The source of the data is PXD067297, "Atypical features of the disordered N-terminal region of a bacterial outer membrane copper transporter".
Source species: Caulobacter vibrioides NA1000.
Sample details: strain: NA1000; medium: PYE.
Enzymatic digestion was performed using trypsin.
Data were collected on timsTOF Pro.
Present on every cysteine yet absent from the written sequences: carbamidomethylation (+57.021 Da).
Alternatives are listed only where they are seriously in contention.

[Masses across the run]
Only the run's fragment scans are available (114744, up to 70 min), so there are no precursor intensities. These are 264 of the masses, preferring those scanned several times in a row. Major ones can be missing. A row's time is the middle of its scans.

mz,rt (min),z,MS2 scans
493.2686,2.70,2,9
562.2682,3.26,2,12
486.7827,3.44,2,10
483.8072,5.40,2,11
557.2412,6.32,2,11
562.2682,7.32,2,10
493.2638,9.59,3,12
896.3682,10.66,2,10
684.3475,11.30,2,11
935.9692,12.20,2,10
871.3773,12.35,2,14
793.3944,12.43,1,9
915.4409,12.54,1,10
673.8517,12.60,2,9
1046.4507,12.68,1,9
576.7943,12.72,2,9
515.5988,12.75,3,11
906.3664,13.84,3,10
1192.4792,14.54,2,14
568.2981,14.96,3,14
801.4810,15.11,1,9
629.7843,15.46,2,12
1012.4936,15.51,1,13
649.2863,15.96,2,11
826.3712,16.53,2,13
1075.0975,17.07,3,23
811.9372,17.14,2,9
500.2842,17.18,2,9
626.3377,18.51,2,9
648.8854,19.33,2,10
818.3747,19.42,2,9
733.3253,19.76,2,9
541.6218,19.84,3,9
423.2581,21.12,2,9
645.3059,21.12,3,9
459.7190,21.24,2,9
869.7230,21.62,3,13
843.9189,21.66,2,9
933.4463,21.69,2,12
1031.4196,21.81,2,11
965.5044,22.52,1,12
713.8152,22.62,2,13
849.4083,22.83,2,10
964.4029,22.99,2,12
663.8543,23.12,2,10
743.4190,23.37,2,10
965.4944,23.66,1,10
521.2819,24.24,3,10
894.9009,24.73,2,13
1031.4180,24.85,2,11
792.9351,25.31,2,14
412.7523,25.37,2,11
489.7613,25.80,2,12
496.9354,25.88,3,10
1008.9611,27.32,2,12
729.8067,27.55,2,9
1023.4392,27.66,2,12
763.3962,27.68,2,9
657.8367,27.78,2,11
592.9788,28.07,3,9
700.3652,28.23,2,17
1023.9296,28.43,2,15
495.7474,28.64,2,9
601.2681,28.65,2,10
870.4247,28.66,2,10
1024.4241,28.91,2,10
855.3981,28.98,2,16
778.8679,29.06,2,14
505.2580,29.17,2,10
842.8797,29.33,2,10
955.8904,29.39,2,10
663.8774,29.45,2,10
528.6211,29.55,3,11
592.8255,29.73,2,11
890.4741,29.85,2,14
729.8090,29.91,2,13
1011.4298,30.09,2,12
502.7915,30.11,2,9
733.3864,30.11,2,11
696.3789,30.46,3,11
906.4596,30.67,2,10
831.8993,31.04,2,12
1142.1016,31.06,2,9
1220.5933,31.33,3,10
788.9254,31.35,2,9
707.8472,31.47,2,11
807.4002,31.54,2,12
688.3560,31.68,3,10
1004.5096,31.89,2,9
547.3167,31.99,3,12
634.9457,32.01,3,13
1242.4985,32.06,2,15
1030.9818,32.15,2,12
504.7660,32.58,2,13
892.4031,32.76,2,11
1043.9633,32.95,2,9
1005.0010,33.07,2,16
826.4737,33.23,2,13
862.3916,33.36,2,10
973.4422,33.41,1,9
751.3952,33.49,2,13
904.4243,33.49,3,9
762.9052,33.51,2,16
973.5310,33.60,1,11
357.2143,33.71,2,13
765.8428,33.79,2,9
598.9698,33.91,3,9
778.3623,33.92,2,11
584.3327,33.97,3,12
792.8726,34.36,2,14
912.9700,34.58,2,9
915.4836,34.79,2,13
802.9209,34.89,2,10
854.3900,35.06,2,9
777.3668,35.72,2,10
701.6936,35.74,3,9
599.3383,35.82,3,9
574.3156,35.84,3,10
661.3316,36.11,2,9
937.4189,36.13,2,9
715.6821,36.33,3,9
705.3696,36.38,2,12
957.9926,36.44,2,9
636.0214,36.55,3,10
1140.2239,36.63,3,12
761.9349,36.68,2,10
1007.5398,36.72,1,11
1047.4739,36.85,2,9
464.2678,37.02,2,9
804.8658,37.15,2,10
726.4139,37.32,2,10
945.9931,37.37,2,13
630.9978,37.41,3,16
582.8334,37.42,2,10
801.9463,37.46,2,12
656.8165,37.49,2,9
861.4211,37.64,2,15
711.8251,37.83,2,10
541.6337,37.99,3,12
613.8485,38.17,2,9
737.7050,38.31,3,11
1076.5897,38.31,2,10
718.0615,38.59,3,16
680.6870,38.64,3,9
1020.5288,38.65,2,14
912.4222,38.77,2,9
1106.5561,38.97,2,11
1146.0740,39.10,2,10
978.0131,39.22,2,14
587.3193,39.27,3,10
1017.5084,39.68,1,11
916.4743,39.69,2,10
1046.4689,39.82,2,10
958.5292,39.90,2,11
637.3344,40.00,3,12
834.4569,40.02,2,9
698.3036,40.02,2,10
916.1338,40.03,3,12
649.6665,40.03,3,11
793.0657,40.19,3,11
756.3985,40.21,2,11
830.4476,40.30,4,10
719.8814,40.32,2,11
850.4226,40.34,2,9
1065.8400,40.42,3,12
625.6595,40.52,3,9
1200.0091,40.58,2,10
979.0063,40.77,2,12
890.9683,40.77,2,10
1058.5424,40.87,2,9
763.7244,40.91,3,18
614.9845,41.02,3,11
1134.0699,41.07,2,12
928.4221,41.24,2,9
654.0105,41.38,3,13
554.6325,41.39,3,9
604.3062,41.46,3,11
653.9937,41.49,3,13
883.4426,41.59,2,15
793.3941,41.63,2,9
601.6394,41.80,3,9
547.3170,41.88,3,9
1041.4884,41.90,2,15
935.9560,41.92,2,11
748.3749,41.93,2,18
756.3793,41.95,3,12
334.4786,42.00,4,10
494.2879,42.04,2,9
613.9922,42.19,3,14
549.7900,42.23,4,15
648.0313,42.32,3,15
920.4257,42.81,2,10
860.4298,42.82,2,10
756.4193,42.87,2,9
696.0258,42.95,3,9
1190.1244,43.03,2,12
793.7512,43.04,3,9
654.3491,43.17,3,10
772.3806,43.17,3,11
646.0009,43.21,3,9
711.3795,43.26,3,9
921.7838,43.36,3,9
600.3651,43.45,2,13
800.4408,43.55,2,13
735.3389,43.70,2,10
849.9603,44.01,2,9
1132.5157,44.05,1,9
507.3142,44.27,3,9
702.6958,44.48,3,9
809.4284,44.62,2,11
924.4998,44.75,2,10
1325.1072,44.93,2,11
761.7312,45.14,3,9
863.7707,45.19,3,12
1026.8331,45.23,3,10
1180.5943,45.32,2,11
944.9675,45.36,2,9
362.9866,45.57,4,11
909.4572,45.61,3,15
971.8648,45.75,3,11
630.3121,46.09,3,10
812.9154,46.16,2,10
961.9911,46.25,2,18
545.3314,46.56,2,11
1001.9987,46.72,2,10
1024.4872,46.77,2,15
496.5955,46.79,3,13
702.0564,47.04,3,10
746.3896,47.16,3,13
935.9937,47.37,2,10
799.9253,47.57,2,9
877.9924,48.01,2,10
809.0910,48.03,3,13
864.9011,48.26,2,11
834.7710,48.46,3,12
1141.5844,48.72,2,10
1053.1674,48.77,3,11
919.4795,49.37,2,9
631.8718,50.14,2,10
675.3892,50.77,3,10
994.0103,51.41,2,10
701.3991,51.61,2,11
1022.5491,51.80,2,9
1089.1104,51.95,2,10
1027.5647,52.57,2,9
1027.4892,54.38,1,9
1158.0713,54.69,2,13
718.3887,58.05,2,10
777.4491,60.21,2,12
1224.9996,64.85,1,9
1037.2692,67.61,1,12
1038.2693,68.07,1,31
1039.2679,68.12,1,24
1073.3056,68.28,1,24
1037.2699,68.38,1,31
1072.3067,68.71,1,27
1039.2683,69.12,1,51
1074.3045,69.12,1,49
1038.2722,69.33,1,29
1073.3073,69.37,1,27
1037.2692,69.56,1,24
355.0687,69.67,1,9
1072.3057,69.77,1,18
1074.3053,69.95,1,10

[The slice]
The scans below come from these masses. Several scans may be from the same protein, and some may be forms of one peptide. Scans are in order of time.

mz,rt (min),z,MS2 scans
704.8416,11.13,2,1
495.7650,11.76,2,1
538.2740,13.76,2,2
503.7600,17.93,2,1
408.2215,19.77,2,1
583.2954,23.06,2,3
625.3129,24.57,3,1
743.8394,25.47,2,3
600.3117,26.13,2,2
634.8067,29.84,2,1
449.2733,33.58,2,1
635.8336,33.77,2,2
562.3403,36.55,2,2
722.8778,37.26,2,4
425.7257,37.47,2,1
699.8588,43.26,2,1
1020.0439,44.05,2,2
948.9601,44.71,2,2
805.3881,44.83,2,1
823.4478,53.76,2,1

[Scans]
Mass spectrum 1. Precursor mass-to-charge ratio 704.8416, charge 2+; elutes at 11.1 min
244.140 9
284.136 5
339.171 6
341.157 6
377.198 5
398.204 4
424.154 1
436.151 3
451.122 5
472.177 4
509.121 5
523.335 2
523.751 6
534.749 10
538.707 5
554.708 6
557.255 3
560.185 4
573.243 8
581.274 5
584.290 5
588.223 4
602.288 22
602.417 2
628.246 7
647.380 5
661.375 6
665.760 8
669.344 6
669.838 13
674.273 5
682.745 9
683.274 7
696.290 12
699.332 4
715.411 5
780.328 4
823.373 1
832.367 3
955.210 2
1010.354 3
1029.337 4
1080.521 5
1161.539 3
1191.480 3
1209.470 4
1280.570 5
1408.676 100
Top candidate: not identified

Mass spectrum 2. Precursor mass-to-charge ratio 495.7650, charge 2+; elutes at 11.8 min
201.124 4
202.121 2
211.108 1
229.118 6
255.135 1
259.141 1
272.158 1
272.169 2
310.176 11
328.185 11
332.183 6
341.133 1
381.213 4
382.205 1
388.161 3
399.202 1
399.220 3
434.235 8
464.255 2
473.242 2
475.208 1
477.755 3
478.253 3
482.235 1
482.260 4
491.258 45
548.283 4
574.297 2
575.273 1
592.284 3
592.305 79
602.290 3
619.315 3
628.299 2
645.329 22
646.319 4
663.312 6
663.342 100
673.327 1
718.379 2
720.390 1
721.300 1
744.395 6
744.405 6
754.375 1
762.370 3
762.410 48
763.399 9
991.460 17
Top candidate: EVVATGTGTR (confident)
From: Multimodular transpeptidase-transglycosylase PbpX (pbpX, A0A0H3C6C5)
Labelled peaks:
- 201.124: a2
- 211.108: b2-H2O
- 229.118: b2
- 259.141: y2-NH3
- 272.158: internal-VAT
- 310.176: b3-H2O
- 328.185: b3
- 381.213: b4-H2O
- 399.220: b4
- 434.235: y4
- 473.242: y5-H2O
- 482.260: b5-H2O
- 491.258: y5
- 574.297: y6-H2O
- 575.273: y6-NH3
- 592.305: y6
- 645.329: y7-H2O
- 646.319: y7-NH3
- 663.342: y7
- 744.395: y8-H2O
- 762.410: y8

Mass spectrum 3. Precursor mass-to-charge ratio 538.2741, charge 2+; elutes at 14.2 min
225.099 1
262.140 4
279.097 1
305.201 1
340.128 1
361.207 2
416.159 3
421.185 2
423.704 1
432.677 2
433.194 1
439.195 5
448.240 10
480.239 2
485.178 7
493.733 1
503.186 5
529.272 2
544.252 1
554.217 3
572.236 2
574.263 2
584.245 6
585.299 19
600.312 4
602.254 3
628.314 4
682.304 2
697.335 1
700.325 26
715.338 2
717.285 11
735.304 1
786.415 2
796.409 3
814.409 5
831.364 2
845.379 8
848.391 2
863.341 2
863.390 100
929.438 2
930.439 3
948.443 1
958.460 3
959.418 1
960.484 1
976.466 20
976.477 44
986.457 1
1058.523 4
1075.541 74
Top candidate: VLYDHSVDK (confident)
From: Multimodular transpeptidase-transglycosylase PbpX (pbpX, A0A0H3C6C5)
Labelled peaks:
- 225.099: internal-HS
- 262.140: y2
- 279.097: internal-YD
- 340.128: internal-DHS
- 361.207: y3
- 416.159: internal-YDH
- 439.195: internal-DHSV
- 448.240: y4
- 503.186: internal-YDHS
- 529.272: p-H2O 2+
- 585.299: y5
- 600.312: a5
- 628.314: b5
- 697.335: b6-H2O
- 700.325: y6
- 715.338: b6
- 786.415: a7
- 814.409: b7
- 845.379: y7-H2O
- 863.390: y7
- 929.438: b8
- 958.460: y8-H2O
- 976.477: y8
- 1075.541: p

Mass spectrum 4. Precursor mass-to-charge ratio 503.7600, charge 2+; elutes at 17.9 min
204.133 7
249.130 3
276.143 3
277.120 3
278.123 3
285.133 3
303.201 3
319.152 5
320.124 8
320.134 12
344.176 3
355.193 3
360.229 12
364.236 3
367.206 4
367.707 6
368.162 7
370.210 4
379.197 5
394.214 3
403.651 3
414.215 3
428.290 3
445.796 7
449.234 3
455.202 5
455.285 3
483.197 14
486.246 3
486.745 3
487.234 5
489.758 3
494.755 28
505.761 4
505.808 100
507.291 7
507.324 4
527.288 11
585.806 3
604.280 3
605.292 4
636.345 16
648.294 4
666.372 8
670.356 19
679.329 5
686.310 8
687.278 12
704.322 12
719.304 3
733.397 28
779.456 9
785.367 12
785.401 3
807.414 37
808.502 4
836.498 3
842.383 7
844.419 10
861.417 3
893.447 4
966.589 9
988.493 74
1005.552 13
Top candidate: QAHYFGVGK (confident)
From: Methionine synthase (CCNA_02221, A0A0H3CA50)
Labelled peaks:
- 204.133: y2
- 303.201: y3
- 319.152: b3-H2O
- 320.134: b3-NH3
- 360.229: y4
- 368.162: internal-YFG
- 483.197: b4-NH3
- 494.755: p-H2O 2+
- 507.291: y5
- 670.356: y6
- 686.310: b6-H2O
- 687.278: b6-NH3
- 704.322: b6
- 785.367: b7-H2O
- 807.414: y7
- 842.383: b8-H2O
- 861.417: y8-NH3

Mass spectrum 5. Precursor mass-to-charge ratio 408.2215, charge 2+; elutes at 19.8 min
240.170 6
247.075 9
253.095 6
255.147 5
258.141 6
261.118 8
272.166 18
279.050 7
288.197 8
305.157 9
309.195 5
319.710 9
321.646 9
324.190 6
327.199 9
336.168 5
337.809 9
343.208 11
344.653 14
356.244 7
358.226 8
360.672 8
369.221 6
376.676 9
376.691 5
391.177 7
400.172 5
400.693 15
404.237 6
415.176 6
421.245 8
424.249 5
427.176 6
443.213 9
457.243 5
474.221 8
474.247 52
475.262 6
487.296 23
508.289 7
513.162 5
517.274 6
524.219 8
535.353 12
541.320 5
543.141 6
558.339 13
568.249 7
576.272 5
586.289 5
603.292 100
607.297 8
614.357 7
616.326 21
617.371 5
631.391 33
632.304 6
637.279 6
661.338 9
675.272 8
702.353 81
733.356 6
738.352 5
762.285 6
Top candidate: LVEMAPR (probable)
From: Methionine synthase (CCNA_02221, A0A0H3CA50)
Labelled peaks:
- 255.147: y2-NH3
- 272.166: y2
- 324.190: b3-H2O
- 343.208: y3
- 474.247: y4
- 603.292: y5
- 702.353: y6

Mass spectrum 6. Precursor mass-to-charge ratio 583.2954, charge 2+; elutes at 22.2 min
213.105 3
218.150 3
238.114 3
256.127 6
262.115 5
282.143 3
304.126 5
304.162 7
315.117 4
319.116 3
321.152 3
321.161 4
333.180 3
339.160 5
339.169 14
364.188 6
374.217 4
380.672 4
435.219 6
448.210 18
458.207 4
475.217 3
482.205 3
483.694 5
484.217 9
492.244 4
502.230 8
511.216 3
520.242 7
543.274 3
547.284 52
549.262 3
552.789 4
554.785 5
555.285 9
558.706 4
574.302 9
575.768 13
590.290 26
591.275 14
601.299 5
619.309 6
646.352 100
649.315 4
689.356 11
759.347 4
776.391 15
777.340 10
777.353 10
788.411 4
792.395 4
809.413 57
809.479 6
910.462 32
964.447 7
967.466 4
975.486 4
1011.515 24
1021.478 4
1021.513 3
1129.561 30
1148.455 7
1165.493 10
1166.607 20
Top candidate: GPTTYVVDASR (confident)
From: Methionine synthase (CCNA_02221, A0A0H3CA50)
Labelled peaks:
- 256.127: b3
- 339.169: b4-H2O
- 364.188: internal-TYV
- 448.210: y4
- 492.244: a5
- 502.230: b5-H2O
- 520.242: b5
- 547.284: y5
- 554.785: y10 2+
- 601.299: b6-H2O
- 619.309: b6
- 646.352: y6
- 792.395: y7-NH3
- 809.413: y7
- 910.462: y8
- 1011.515: y9

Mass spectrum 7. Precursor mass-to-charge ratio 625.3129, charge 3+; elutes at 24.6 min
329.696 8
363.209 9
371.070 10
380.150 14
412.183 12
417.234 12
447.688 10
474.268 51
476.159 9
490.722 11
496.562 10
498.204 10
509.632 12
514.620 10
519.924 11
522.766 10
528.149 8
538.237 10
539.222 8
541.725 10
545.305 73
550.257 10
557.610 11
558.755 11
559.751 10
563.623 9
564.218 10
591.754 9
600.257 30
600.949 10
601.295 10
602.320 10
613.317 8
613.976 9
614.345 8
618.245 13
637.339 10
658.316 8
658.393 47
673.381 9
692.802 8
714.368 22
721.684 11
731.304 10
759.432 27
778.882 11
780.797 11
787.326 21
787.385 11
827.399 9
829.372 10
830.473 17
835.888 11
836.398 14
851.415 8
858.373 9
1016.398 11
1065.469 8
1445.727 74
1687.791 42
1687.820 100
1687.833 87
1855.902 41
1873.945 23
Top candidate: SVNQGDADKEATIAGLER (confident)
From: Transporter, major facilitator superfamily (CCNA_00788, A0A0H3C6A6)
Labelled peaks:
- 329.696: y6 2+
- 412.183: b4-NH3
- 474.268: y4
- 545.305: y5
- 600.257: b12-NH3 2+
- 637.339: y12 2+
- 658.393: y6
- 714.368: y14-H2O 2+
- 759.432: y7
- 778.882: y15-NH3 2+
- 787.326: b8
- 787.385: y15 2+
- 830.473: y8
- 835.888: y16-NH3 2+
- 1445.727: y14
- 1687.820: y16

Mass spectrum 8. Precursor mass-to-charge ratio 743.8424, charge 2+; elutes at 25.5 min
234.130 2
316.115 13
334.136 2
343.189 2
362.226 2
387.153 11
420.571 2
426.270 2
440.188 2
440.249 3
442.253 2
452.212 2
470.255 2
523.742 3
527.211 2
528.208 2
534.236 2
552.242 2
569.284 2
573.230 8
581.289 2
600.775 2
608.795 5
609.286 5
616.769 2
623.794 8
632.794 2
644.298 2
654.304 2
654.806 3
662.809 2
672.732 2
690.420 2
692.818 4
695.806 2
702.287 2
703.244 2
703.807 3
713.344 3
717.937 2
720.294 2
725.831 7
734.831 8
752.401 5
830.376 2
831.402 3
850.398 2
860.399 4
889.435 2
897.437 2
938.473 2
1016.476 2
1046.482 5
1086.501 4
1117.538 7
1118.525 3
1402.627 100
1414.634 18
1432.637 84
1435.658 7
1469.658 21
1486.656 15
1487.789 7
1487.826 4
Top candidate: unidentified

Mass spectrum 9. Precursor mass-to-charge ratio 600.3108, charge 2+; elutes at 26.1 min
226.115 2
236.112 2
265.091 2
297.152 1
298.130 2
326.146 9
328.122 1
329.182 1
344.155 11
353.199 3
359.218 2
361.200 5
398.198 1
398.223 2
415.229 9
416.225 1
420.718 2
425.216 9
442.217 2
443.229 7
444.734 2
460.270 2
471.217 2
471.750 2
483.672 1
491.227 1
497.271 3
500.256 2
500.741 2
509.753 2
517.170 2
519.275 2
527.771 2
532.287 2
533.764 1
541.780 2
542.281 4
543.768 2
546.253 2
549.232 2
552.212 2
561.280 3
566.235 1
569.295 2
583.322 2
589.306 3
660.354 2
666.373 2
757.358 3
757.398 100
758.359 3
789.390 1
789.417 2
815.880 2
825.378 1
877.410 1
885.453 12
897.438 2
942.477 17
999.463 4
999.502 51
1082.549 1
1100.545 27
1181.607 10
Top candidate: VTGGGAPAEVWR (confident)
From: Multimodular transpeptidase-transglycosylase PbpX (pbpX, A0A0H3C6C5)
Labelled peaks:
- 297.152: b4-H2O
- 361.200: y2
- 415.229: a6
- 425.216: b6-H2O
- 443.229: b6
- 460.270: y3
- 471.750: y9 2+
- 500.256: y10 2+
- 541.780: y11-H2O 2+
- 589.306: y4
- 660.354: y5
- 757.398: y6
- 885.453: y8
- 942.477: y9
- 999.502: y10
- 1082.549: y11-H2O
- 1100.545: y11

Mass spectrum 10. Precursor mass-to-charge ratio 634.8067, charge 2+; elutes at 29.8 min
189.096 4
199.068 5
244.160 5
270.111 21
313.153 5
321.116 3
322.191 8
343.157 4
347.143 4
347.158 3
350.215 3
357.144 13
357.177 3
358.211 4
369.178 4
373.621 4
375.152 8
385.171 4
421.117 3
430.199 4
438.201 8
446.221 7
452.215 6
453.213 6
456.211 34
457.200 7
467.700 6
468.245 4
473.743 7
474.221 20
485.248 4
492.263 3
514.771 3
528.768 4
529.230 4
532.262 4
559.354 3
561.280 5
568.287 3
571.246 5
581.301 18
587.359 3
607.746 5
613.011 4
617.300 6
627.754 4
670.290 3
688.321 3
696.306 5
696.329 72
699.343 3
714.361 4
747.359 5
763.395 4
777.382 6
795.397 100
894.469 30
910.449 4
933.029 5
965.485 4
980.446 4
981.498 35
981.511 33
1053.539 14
Top candidate: DTASVVDSTAFR (confident)
From: Short-chain fatty acids transporter (CCNA_00614, A0A0H3C552)
Labelled peaks:
- 199.068: b2-H2O
- 270.111: b3-H2O
- 322.191: y2
- 347.158: a4
- 357.144: b4-H2O
- 375.152: b4
- 446.221: a5
- 456.211: b5-H2O
- 474.221: b5
- 568.287: y11-H2O 2+
- 581.301: y5
- 688.321: b7
- 696.329: y6
- 777.382: y7-H2O
- 795.397: y7
- 894.469: y8
- 981.498: y9

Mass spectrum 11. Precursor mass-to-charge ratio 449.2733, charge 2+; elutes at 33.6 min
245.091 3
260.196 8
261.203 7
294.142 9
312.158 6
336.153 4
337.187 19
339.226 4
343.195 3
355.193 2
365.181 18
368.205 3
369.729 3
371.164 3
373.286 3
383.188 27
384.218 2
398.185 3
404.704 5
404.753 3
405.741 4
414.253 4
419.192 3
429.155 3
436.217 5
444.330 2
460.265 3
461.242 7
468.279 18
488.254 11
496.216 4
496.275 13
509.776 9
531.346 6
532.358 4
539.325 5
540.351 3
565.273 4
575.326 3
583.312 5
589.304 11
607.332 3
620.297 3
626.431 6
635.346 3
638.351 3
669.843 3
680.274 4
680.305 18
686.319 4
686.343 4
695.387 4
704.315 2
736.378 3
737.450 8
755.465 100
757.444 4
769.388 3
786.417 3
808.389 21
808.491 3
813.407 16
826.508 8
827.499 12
Top candidate: AVADAPLLK (possible); else AVADAPLIK (unlikely); else AAVDAPLLK (unlikely)
From: Dipeptide epimerase (CCNA_03211, A0A0H3CB18)
Labelled peaks for the first candidate:
- 260.196: y2
- 373.286: y3
- 404.753: y8-H2O 2+
- 638.351: b7
- 808.491: y8-H2O
- 826.508: y8

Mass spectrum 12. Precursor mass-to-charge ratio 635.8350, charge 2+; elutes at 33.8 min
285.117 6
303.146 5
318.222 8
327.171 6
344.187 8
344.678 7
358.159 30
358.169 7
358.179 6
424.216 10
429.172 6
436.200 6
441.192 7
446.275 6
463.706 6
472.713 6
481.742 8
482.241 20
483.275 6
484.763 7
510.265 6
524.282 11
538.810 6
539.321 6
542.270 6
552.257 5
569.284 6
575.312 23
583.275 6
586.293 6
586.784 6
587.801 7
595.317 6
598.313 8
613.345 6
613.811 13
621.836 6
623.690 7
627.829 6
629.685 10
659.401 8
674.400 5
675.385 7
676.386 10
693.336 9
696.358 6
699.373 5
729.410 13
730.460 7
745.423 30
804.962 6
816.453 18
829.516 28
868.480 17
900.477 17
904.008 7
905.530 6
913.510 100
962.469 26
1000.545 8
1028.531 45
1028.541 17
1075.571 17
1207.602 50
Top candidate: LEDPAAVESALR (confident)
From: tRNA-dihydrouridine synthase (CCNA_01813, A0A0H3CAD3)
Labelled peaks:
- 358.159: b3
- 446.275: y4
- 575.312: y5
- 696.358: b7
- 745.423: y7
- 816.453: y8
- 913.510: y9
- 1028.541: y10

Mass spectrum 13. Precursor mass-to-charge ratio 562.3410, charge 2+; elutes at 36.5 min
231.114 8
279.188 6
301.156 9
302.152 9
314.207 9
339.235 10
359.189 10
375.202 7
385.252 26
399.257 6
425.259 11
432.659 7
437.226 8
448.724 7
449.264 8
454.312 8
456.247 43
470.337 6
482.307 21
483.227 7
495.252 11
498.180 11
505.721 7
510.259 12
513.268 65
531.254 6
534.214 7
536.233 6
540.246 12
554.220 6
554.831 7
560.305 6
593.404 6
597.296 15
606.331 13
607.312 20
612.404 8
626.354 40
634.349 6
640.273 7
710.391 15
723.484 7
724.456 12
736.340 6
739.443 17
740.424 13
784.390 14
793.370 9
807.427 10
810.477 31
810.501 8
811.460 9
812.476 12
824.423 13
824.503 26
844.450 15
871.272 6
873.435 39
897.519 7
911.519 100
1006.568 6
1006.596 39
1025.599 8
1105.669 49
Top candidate: VLTALIGPPDK (confident)
From: Short-chain fatty acids transporter (CCNA_00614, A0A0H3C552)
Labelled peaks:
- 314.207: b3
- 359.189: y3
- 385.252: b4
- 456.247: y4
- 495.252: y5-H2O
- 513.268: y5
- 593.404: b6-H2O
- 626.354: y6
- 739.443: y7
- 810.477: y8
- 911.519: y9
- 1006.596: y10-H2O

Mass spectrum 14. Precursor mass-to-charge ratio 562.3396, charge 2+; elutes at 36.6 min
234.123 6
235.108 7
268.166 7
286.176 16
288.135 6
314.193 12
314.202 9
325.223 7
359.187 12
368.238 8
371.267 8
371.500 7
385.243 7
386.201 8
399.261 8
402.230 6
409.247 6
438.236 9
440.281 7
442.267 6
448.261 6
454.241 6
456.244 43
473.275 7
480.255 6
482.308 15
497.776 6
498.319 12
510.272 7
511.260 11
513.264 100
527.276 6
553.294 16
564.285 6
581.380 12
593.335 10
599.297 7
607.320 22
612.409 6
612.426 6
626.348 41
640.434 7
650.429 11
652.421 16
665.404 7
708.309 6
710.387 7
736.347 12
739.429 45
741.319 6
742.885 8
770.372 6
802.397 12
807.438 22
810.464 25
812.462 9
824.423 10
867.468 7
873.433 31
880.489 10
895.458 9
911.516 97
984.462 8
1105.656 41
The same precursor as scan 13 and at about the same time. Shared peaks include scan 13's b4, y3, y4, y5, y6, y7, y8 and y9.
Top candidate: VLTALIGPPDK (confident)
From: Short-chain fatty acids transporter (CCNA_00614, A0A0H3C552)
Labelled peaks:
- 268.166: internal-IGP
- 286.176: internal-LTA
- 314.202: b3
- 359.187: y3
- 385.243: b4
- 438.236: y4-H2O
- 456.244: y4
- 498.319: b5
- 513.264: y5
- 626.348: y6
- 650.429: b7-H2O
- 739.429: y7
- 810.464: y8
- 911.516: y9

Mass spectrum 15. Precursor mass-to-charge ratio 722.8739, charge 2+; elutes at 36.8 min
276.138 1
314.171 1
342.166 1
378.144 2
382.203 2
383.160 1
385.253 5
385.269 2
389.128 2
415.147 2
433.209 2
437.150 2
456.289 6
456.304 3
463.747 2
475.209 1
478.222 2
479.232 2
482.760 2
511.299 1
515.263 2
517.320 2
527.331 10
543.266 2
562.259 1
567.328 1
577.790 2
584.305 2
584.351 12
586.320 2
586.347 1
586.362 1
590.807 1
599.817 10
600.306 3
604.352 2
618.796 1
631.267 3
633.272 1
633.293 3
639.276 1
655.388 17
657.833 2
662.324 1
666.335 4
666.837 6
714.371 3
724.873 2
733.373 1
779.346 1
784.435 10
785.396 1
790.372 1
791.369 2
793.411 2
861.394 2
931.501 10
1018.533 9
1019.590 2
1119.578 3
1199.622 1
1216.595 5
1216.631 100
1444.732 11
Top candidate: IDPTSFEAGAAPLR (confident)
From: Short-chain fatty acids transporter (CCNA_00614, A0A0H3C552)
Labelled peaks:
- 385.253: y3
- 433.209: internal-PTSF
- 456.289: y4
- 527.331: y5
- 567.328: y6-NH3
- 584.351: y6
- 599.817: y12-H2O 2+
- 600.306: y12-NH3 2+
- 655.388: y7
- 666.335: y13 2+
- 666.837: y13 2+ M+1
- 714.371: p-NH3 2+
- 784.435: y8
- 790.372: b7
- 861.394: b8
- 931.501: y9
- 1018.533: y10
- 1119.578: y11
- 1199.622: y12-NH3
- 1216.631: y12

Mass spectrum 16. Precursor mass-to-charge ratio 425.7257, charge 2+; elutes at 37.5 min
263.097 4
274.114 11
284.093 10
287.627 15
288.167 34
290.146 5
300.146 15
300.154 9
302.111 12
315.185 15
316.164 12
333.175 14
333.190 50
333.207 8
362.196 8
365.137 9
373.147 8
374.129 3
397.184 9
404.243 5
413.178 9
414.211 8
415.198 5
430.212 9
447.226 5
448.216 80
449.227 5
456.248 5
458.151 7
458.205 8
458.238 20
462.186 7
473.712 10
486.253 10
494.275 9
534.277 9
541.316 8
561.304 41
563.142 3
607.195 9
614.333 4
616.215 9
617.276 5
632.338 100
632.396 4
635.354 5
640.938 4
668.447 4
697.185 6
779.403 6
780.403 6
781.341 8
Top candidate: AFAIDWK (probable)
From: Methionine synthase (CCNA_02221, A0A0H3CA50)
Labelled peaks:
- 290.146: b3
- 300.154: internal-AID
- 302.111: internal-DW
- 316.164: y2-NH3
- 333.190: y2
- 415.198: internal-IDW
- 430.212: y3-H2O
- 448.216: y3
- 561.304: y4
- 614.333: y5-H2O
- 632.338: y5
- 779.403: y6
- 780.403: y6 M+1

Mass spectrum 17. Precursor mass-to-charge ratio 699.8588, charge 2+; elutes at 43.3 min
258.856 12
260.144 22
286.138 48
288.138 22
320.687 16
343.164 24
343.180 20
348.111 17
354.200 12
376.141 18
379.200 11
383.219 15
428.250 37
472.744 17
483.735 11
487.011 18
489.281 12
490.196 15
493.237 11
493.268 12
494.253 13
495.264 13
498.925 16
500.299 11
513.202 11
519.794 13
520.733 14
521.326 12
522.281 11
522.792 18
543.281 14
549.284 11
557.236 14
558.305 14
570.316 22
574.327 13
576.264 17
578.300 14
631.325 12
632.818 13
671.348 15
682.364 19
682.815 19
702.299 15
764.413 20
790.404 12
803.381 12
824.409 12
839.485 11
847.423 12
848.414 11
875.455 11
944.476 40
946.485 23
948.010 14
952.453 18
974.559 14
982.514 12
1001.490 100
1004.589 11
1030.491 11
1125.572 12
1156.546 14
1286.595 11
Top candidate: not identified

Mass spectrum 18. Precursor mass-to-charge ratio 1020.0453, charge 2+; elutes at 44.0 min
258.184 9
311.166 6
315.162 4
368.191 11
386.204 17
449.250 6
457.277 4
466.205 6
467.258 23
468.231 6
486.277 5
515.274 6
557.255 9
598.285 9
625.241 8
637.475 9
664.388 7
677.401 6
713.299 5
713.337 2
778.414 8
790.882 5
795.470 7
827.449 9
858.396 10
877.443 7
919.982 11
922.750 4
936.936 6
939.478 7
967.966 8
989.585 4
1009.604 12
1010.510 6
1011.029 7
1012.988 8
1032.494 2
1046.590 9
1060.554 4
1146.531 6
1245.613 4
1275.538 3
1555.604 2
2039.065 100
Top candidate: QAVSVPVLVNGDIVDGETAR (possible)
From: tRNA-dihydrouridine synthase (CCNA_01813, A0A0H3CAD3), if the peptide is right
Labelled peaks:
- 368.191: b4-H2O
- 386.204: b4
- 467.258: b5-H2O
- 827.449: y16 2+
- 989.585: b10-H2O
- 1011.029: p-H2O 2+
- 1032.494: y10
- 1046.590: b11-H2O
- 1146.531: y11
- 1245.613: y12
- 2039.065: p

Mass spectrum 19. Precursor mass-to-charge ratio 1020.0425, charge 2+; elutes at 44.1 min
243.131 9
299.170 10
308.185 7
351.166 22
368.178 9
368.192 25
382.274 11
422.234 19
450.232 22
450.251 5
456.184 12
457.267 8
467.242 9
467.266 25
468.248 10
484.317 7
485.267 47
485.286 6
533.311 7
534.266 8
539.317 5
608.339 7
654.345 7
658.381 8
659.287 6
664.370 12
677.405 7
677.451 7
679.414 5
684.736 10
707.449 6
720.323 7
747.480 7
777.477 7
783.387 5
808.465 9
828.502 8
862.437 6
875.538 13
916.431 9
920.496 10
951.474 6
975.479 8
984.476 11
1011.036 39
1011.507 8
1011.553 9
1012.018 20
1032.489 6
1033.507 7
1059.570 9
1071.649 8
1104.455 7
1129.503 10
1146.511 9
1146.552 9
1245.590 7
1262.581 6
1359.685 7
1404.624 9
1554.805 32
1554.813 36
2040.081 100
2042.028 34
Top candidate: QAVSVPVLVNGDIVDGETAR (probable)
From: tRNA-dihydrouridine synthase (CCNA_01813, A0A0H3CAD3)
Labelled peaks:
- 299.170: b3
- 368.192: b4-H2O
- 467.266: b5-H2O
- 468.248: b5-NH3
- 485.267: b5
- 664.370: b7-NH3
- 862.437: y17-NH3 2+
- 875.538: b9-H2O
- 920.496: y18 2+
- 975.479: y9
- 1011.036: p-H2O 2+
- 1032.489: y10
- 1129.503: y11-NH3
- 1146.552: y11
- 1245.590: y12
- 1554.813: y15

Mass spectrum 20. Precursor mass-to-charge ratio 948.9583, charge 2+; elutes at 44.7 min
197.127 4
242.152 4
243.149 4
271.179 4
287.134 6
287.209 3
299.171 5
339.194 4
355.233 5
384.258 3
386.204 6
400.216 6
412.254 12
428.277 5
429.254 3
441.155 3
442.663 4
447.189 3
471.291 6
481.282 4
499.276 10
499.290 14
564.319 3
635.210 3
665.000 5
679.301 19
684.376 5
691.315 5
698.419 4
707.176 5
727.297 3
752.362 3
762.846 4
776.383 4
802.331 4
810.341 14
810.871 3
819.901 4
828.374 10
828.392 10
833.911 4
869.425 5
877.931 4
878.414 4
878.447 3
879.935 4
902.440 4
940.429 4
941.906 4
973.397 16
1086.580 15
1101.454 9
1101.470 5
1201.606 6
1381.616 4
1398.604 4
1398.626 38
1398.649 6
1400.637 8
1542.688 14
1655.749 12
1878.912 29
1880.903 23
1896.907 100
Top candidate: AAVIGSPSLQYMNQMMR (confident)
From: Multimodular transpeptidase-transglycosylase PbpX (pbpX, A0A0H3C6C5)
Labelled peaks:
- 242.152: b3
- 355.233: b4
- 384.258: a5
- 412.254: b5
- 471.291: a6
- 481.282: b6-H2O
- 499.290: b6
- 679.301: y5
- 691.315: y11-NH3 2+
- 762.846: y13-H2O 2+
- 810.341: y6
- 828.392: y14 2+
- 869.425: y15-NH3 2+
- 877.931: y15 2+
- 940.429: p-NH3 2+
- 973.397: y7
- 1101.470: y8
- 1201.606: b12-NH3
- 1381.616: y11-NH3
- 1398.626: y11
- 1542.688: y13
- 1655.749: y14
- 1896.907: p

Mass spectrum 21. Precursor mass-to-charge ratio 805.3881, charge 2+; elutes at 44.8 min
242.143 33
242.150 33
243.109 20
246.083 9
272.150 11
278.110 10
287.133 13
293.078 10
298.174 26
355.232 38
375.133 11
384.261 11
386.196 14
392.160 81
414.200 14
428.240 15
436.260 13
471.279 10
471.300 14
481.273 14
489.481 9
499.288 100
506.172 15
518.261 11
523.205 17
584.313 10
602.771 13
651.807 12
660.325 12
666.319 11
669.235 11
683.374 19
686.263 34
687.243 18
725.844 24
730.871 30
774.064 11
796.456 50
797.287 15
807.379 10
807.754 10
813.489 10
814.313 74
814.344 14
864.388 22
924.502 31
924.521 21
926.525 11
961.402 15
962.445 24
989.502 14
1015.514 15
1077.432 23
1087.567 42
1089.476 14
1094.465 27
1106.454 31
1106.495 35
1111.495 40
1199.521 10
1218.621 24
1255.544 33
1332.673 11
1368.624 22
Relative to scan 20, the neutral mass is about 287.14 Da lighter. Recurring here: scan 20's b3, b4 and b6. Shifted by that mass: that scan's y5 to 392.160 (y3 here), y6 to 523.205 (y4 here), y7 to 686.263 (y5 here), y8 to 814.313 (y6 here), y11 to 1111.495 (y9 here).
Top candidate: AAVIGSPSLQYMNQM (confident)
From: Multimodular transpeptidase-transglycosylase PbpX (pbpX, A0A0H3C6C5)
Labelled peaks:
- 242.150: b3
- 243.109: internal-NQ
- 298.174: internal-PSL
- 355.232: b4
- 375.133: y3-NH3
- 392.160: y3
- 481.273: b6-H2O
- 499.288: b6
- 506.172: y4-NH3
- 523.205: y4
- 669.235: y5-NH3
- 683.374: b8
- 686.263: y5
- 796.456: b9
- 797.287: y6-NH3
- 814.313: y6
- 924.521: b10
- 1087.567: b11
- 1094.465: y9-NH3
- 1111.495: y9
- 1218.621: b12
- 1255.544: y11
- 1332.673: b13
- 1368.624: y12

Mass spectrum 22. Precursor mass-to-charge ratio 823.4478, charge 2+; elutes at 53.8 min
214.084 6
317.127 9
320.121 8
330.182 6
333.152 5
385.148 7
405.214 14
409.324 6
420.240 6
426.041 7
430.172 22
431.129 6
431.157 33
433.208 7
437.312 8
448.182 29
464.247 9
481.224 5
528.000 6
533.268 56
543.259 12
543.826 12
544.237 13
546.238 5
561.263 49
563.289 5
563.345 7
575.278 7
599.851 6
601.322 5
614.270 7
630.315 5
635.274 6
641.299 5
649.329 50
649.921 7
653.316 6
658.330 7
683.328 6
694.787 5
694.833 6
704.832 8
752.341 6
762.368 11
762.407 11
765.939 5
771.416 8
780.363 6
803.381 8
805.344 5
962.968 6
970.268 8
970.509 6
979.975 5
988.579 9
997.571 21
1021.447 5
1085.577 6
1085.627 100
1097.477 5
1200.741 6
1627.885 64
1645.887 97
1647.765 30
Top candidate: QGFDIPLLIGGATTSR (confident)
From: Methionine synthase (CCNA_02221, A0A0H3CA50)
Labelled peaks:
- 320.121: internal-GFD
- 333.152: b3
- 430.172: b4-H2O
- 431.157: b4-NH3
- 433.208: internal-GFDI
- 437.312: internal-IPLL
- 448.182: b4
- 464.247: y4
- 533.268: a5
- 543.259: b5-H2O
- 544.237: b5-NH3
- 561.263: b5
- 575.278: y6-NH3
- 599.851: y12 2+
- 641.299: b6-NH3
- 649.329: y7
- 658.330: b6
- 762.407: y8
- 771.416: b7
- 988.579: y10
- 997.571: b9
- 1085.627: y11
- 1645.887: p

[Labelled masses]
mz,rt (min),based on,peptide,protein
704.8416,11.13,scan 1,not assigned,-
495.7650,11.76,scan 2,EVVATGTGTR,pbpX
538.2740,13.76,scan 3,VLYDHSVDK,pbpX
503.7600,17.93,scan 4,QAHYFGVGK,Methionine synthase (A0A0H3CA50)
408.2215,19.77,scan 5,LVEMAPR,Methionine synthase (A0A0H3CA50)
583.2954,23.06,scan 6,GPTTYVVDASR,Methionine synthase (A0A0H3CA50)
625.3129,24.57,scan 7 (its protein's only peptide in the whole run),SVNQGDADKEATIAGLER,"Transporter, major facilitator superfamily (A0A0H3C6A6) (rests on one peptide)"
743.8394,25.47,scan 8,not assigned,-
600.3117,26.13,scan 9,VTGGGAPAEVWR,pbpX
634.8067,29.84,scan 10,DTASVVDSTAFR,Short-chain fatty acids transporter (A0A0H3C552)
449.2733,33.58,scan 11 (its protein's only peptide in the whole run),AVADAPLLK (I or L uncertain),Dipeptide epimerase (A0A0H3CB18) (rests on one peptide)
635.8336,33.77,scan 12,LEDPAAVESALR,tRNA-dihydrouridine synthase (A0A0H3CAD3)
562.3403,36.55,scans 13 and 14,VLTALIGPPDK,Short-chain fatty acids transporter (A0A0H3C552)
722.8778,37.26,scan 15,IDPTSFEAGAAPLR,Short-chain fatty acids transporter (A0A0H3C552)
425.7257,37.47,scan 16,AFAIDWK,Methionine synthase (A0A0H3CA50)
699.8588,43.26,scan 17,not assigned,-
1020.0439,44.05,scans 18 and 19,QAVSVPVLVNGDIVDGETAR,tRNA-dihydrouridine synthase (A0A0H3CAD3)
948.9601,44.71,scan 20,AAVIGSPSLQYMNQMMR,pbpX
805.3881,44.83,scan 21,AAVIGSPSLQYMNQM,pbpX
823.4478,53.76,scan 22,QGFDIPLLIGGATTSR,Methionine synthase (A0A0H3CA50)

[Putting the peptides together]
- Scans 2, 3, 9, 20 and 21: 5 peptides of Multimodular transpeptidase-transglycosylase PbpX (pbpX, A0A0H3C6C5). These scans cover residues 496-504, 508-534 and 581-592 of its 653 residues.
- Scans 4, 5, 6, 16 and 22: 5 peptides of Methionine synthase (CCNA_02221, A0A0H3CA50). These scans cover residues 289-295, 482-497, 511-521, 572-578 and 850-858 of its 899 residues.
- Scans 10, 13, 14 and 15: 3 peptides of Short-chain fatty acids transporter (CCNA_00614, A0A0H3C552). These scans cover residues 52-65, 120-130 and 261-272 of its 495 residues.
- Scans 12 and 19: 2 peptides of tRNA-dihydrouridine synthase (CCNA_01813, A0A0H3CAD3). These scans cover residues 196-215 and 313-324 of its 335 residues. Scan 18 may belong here too.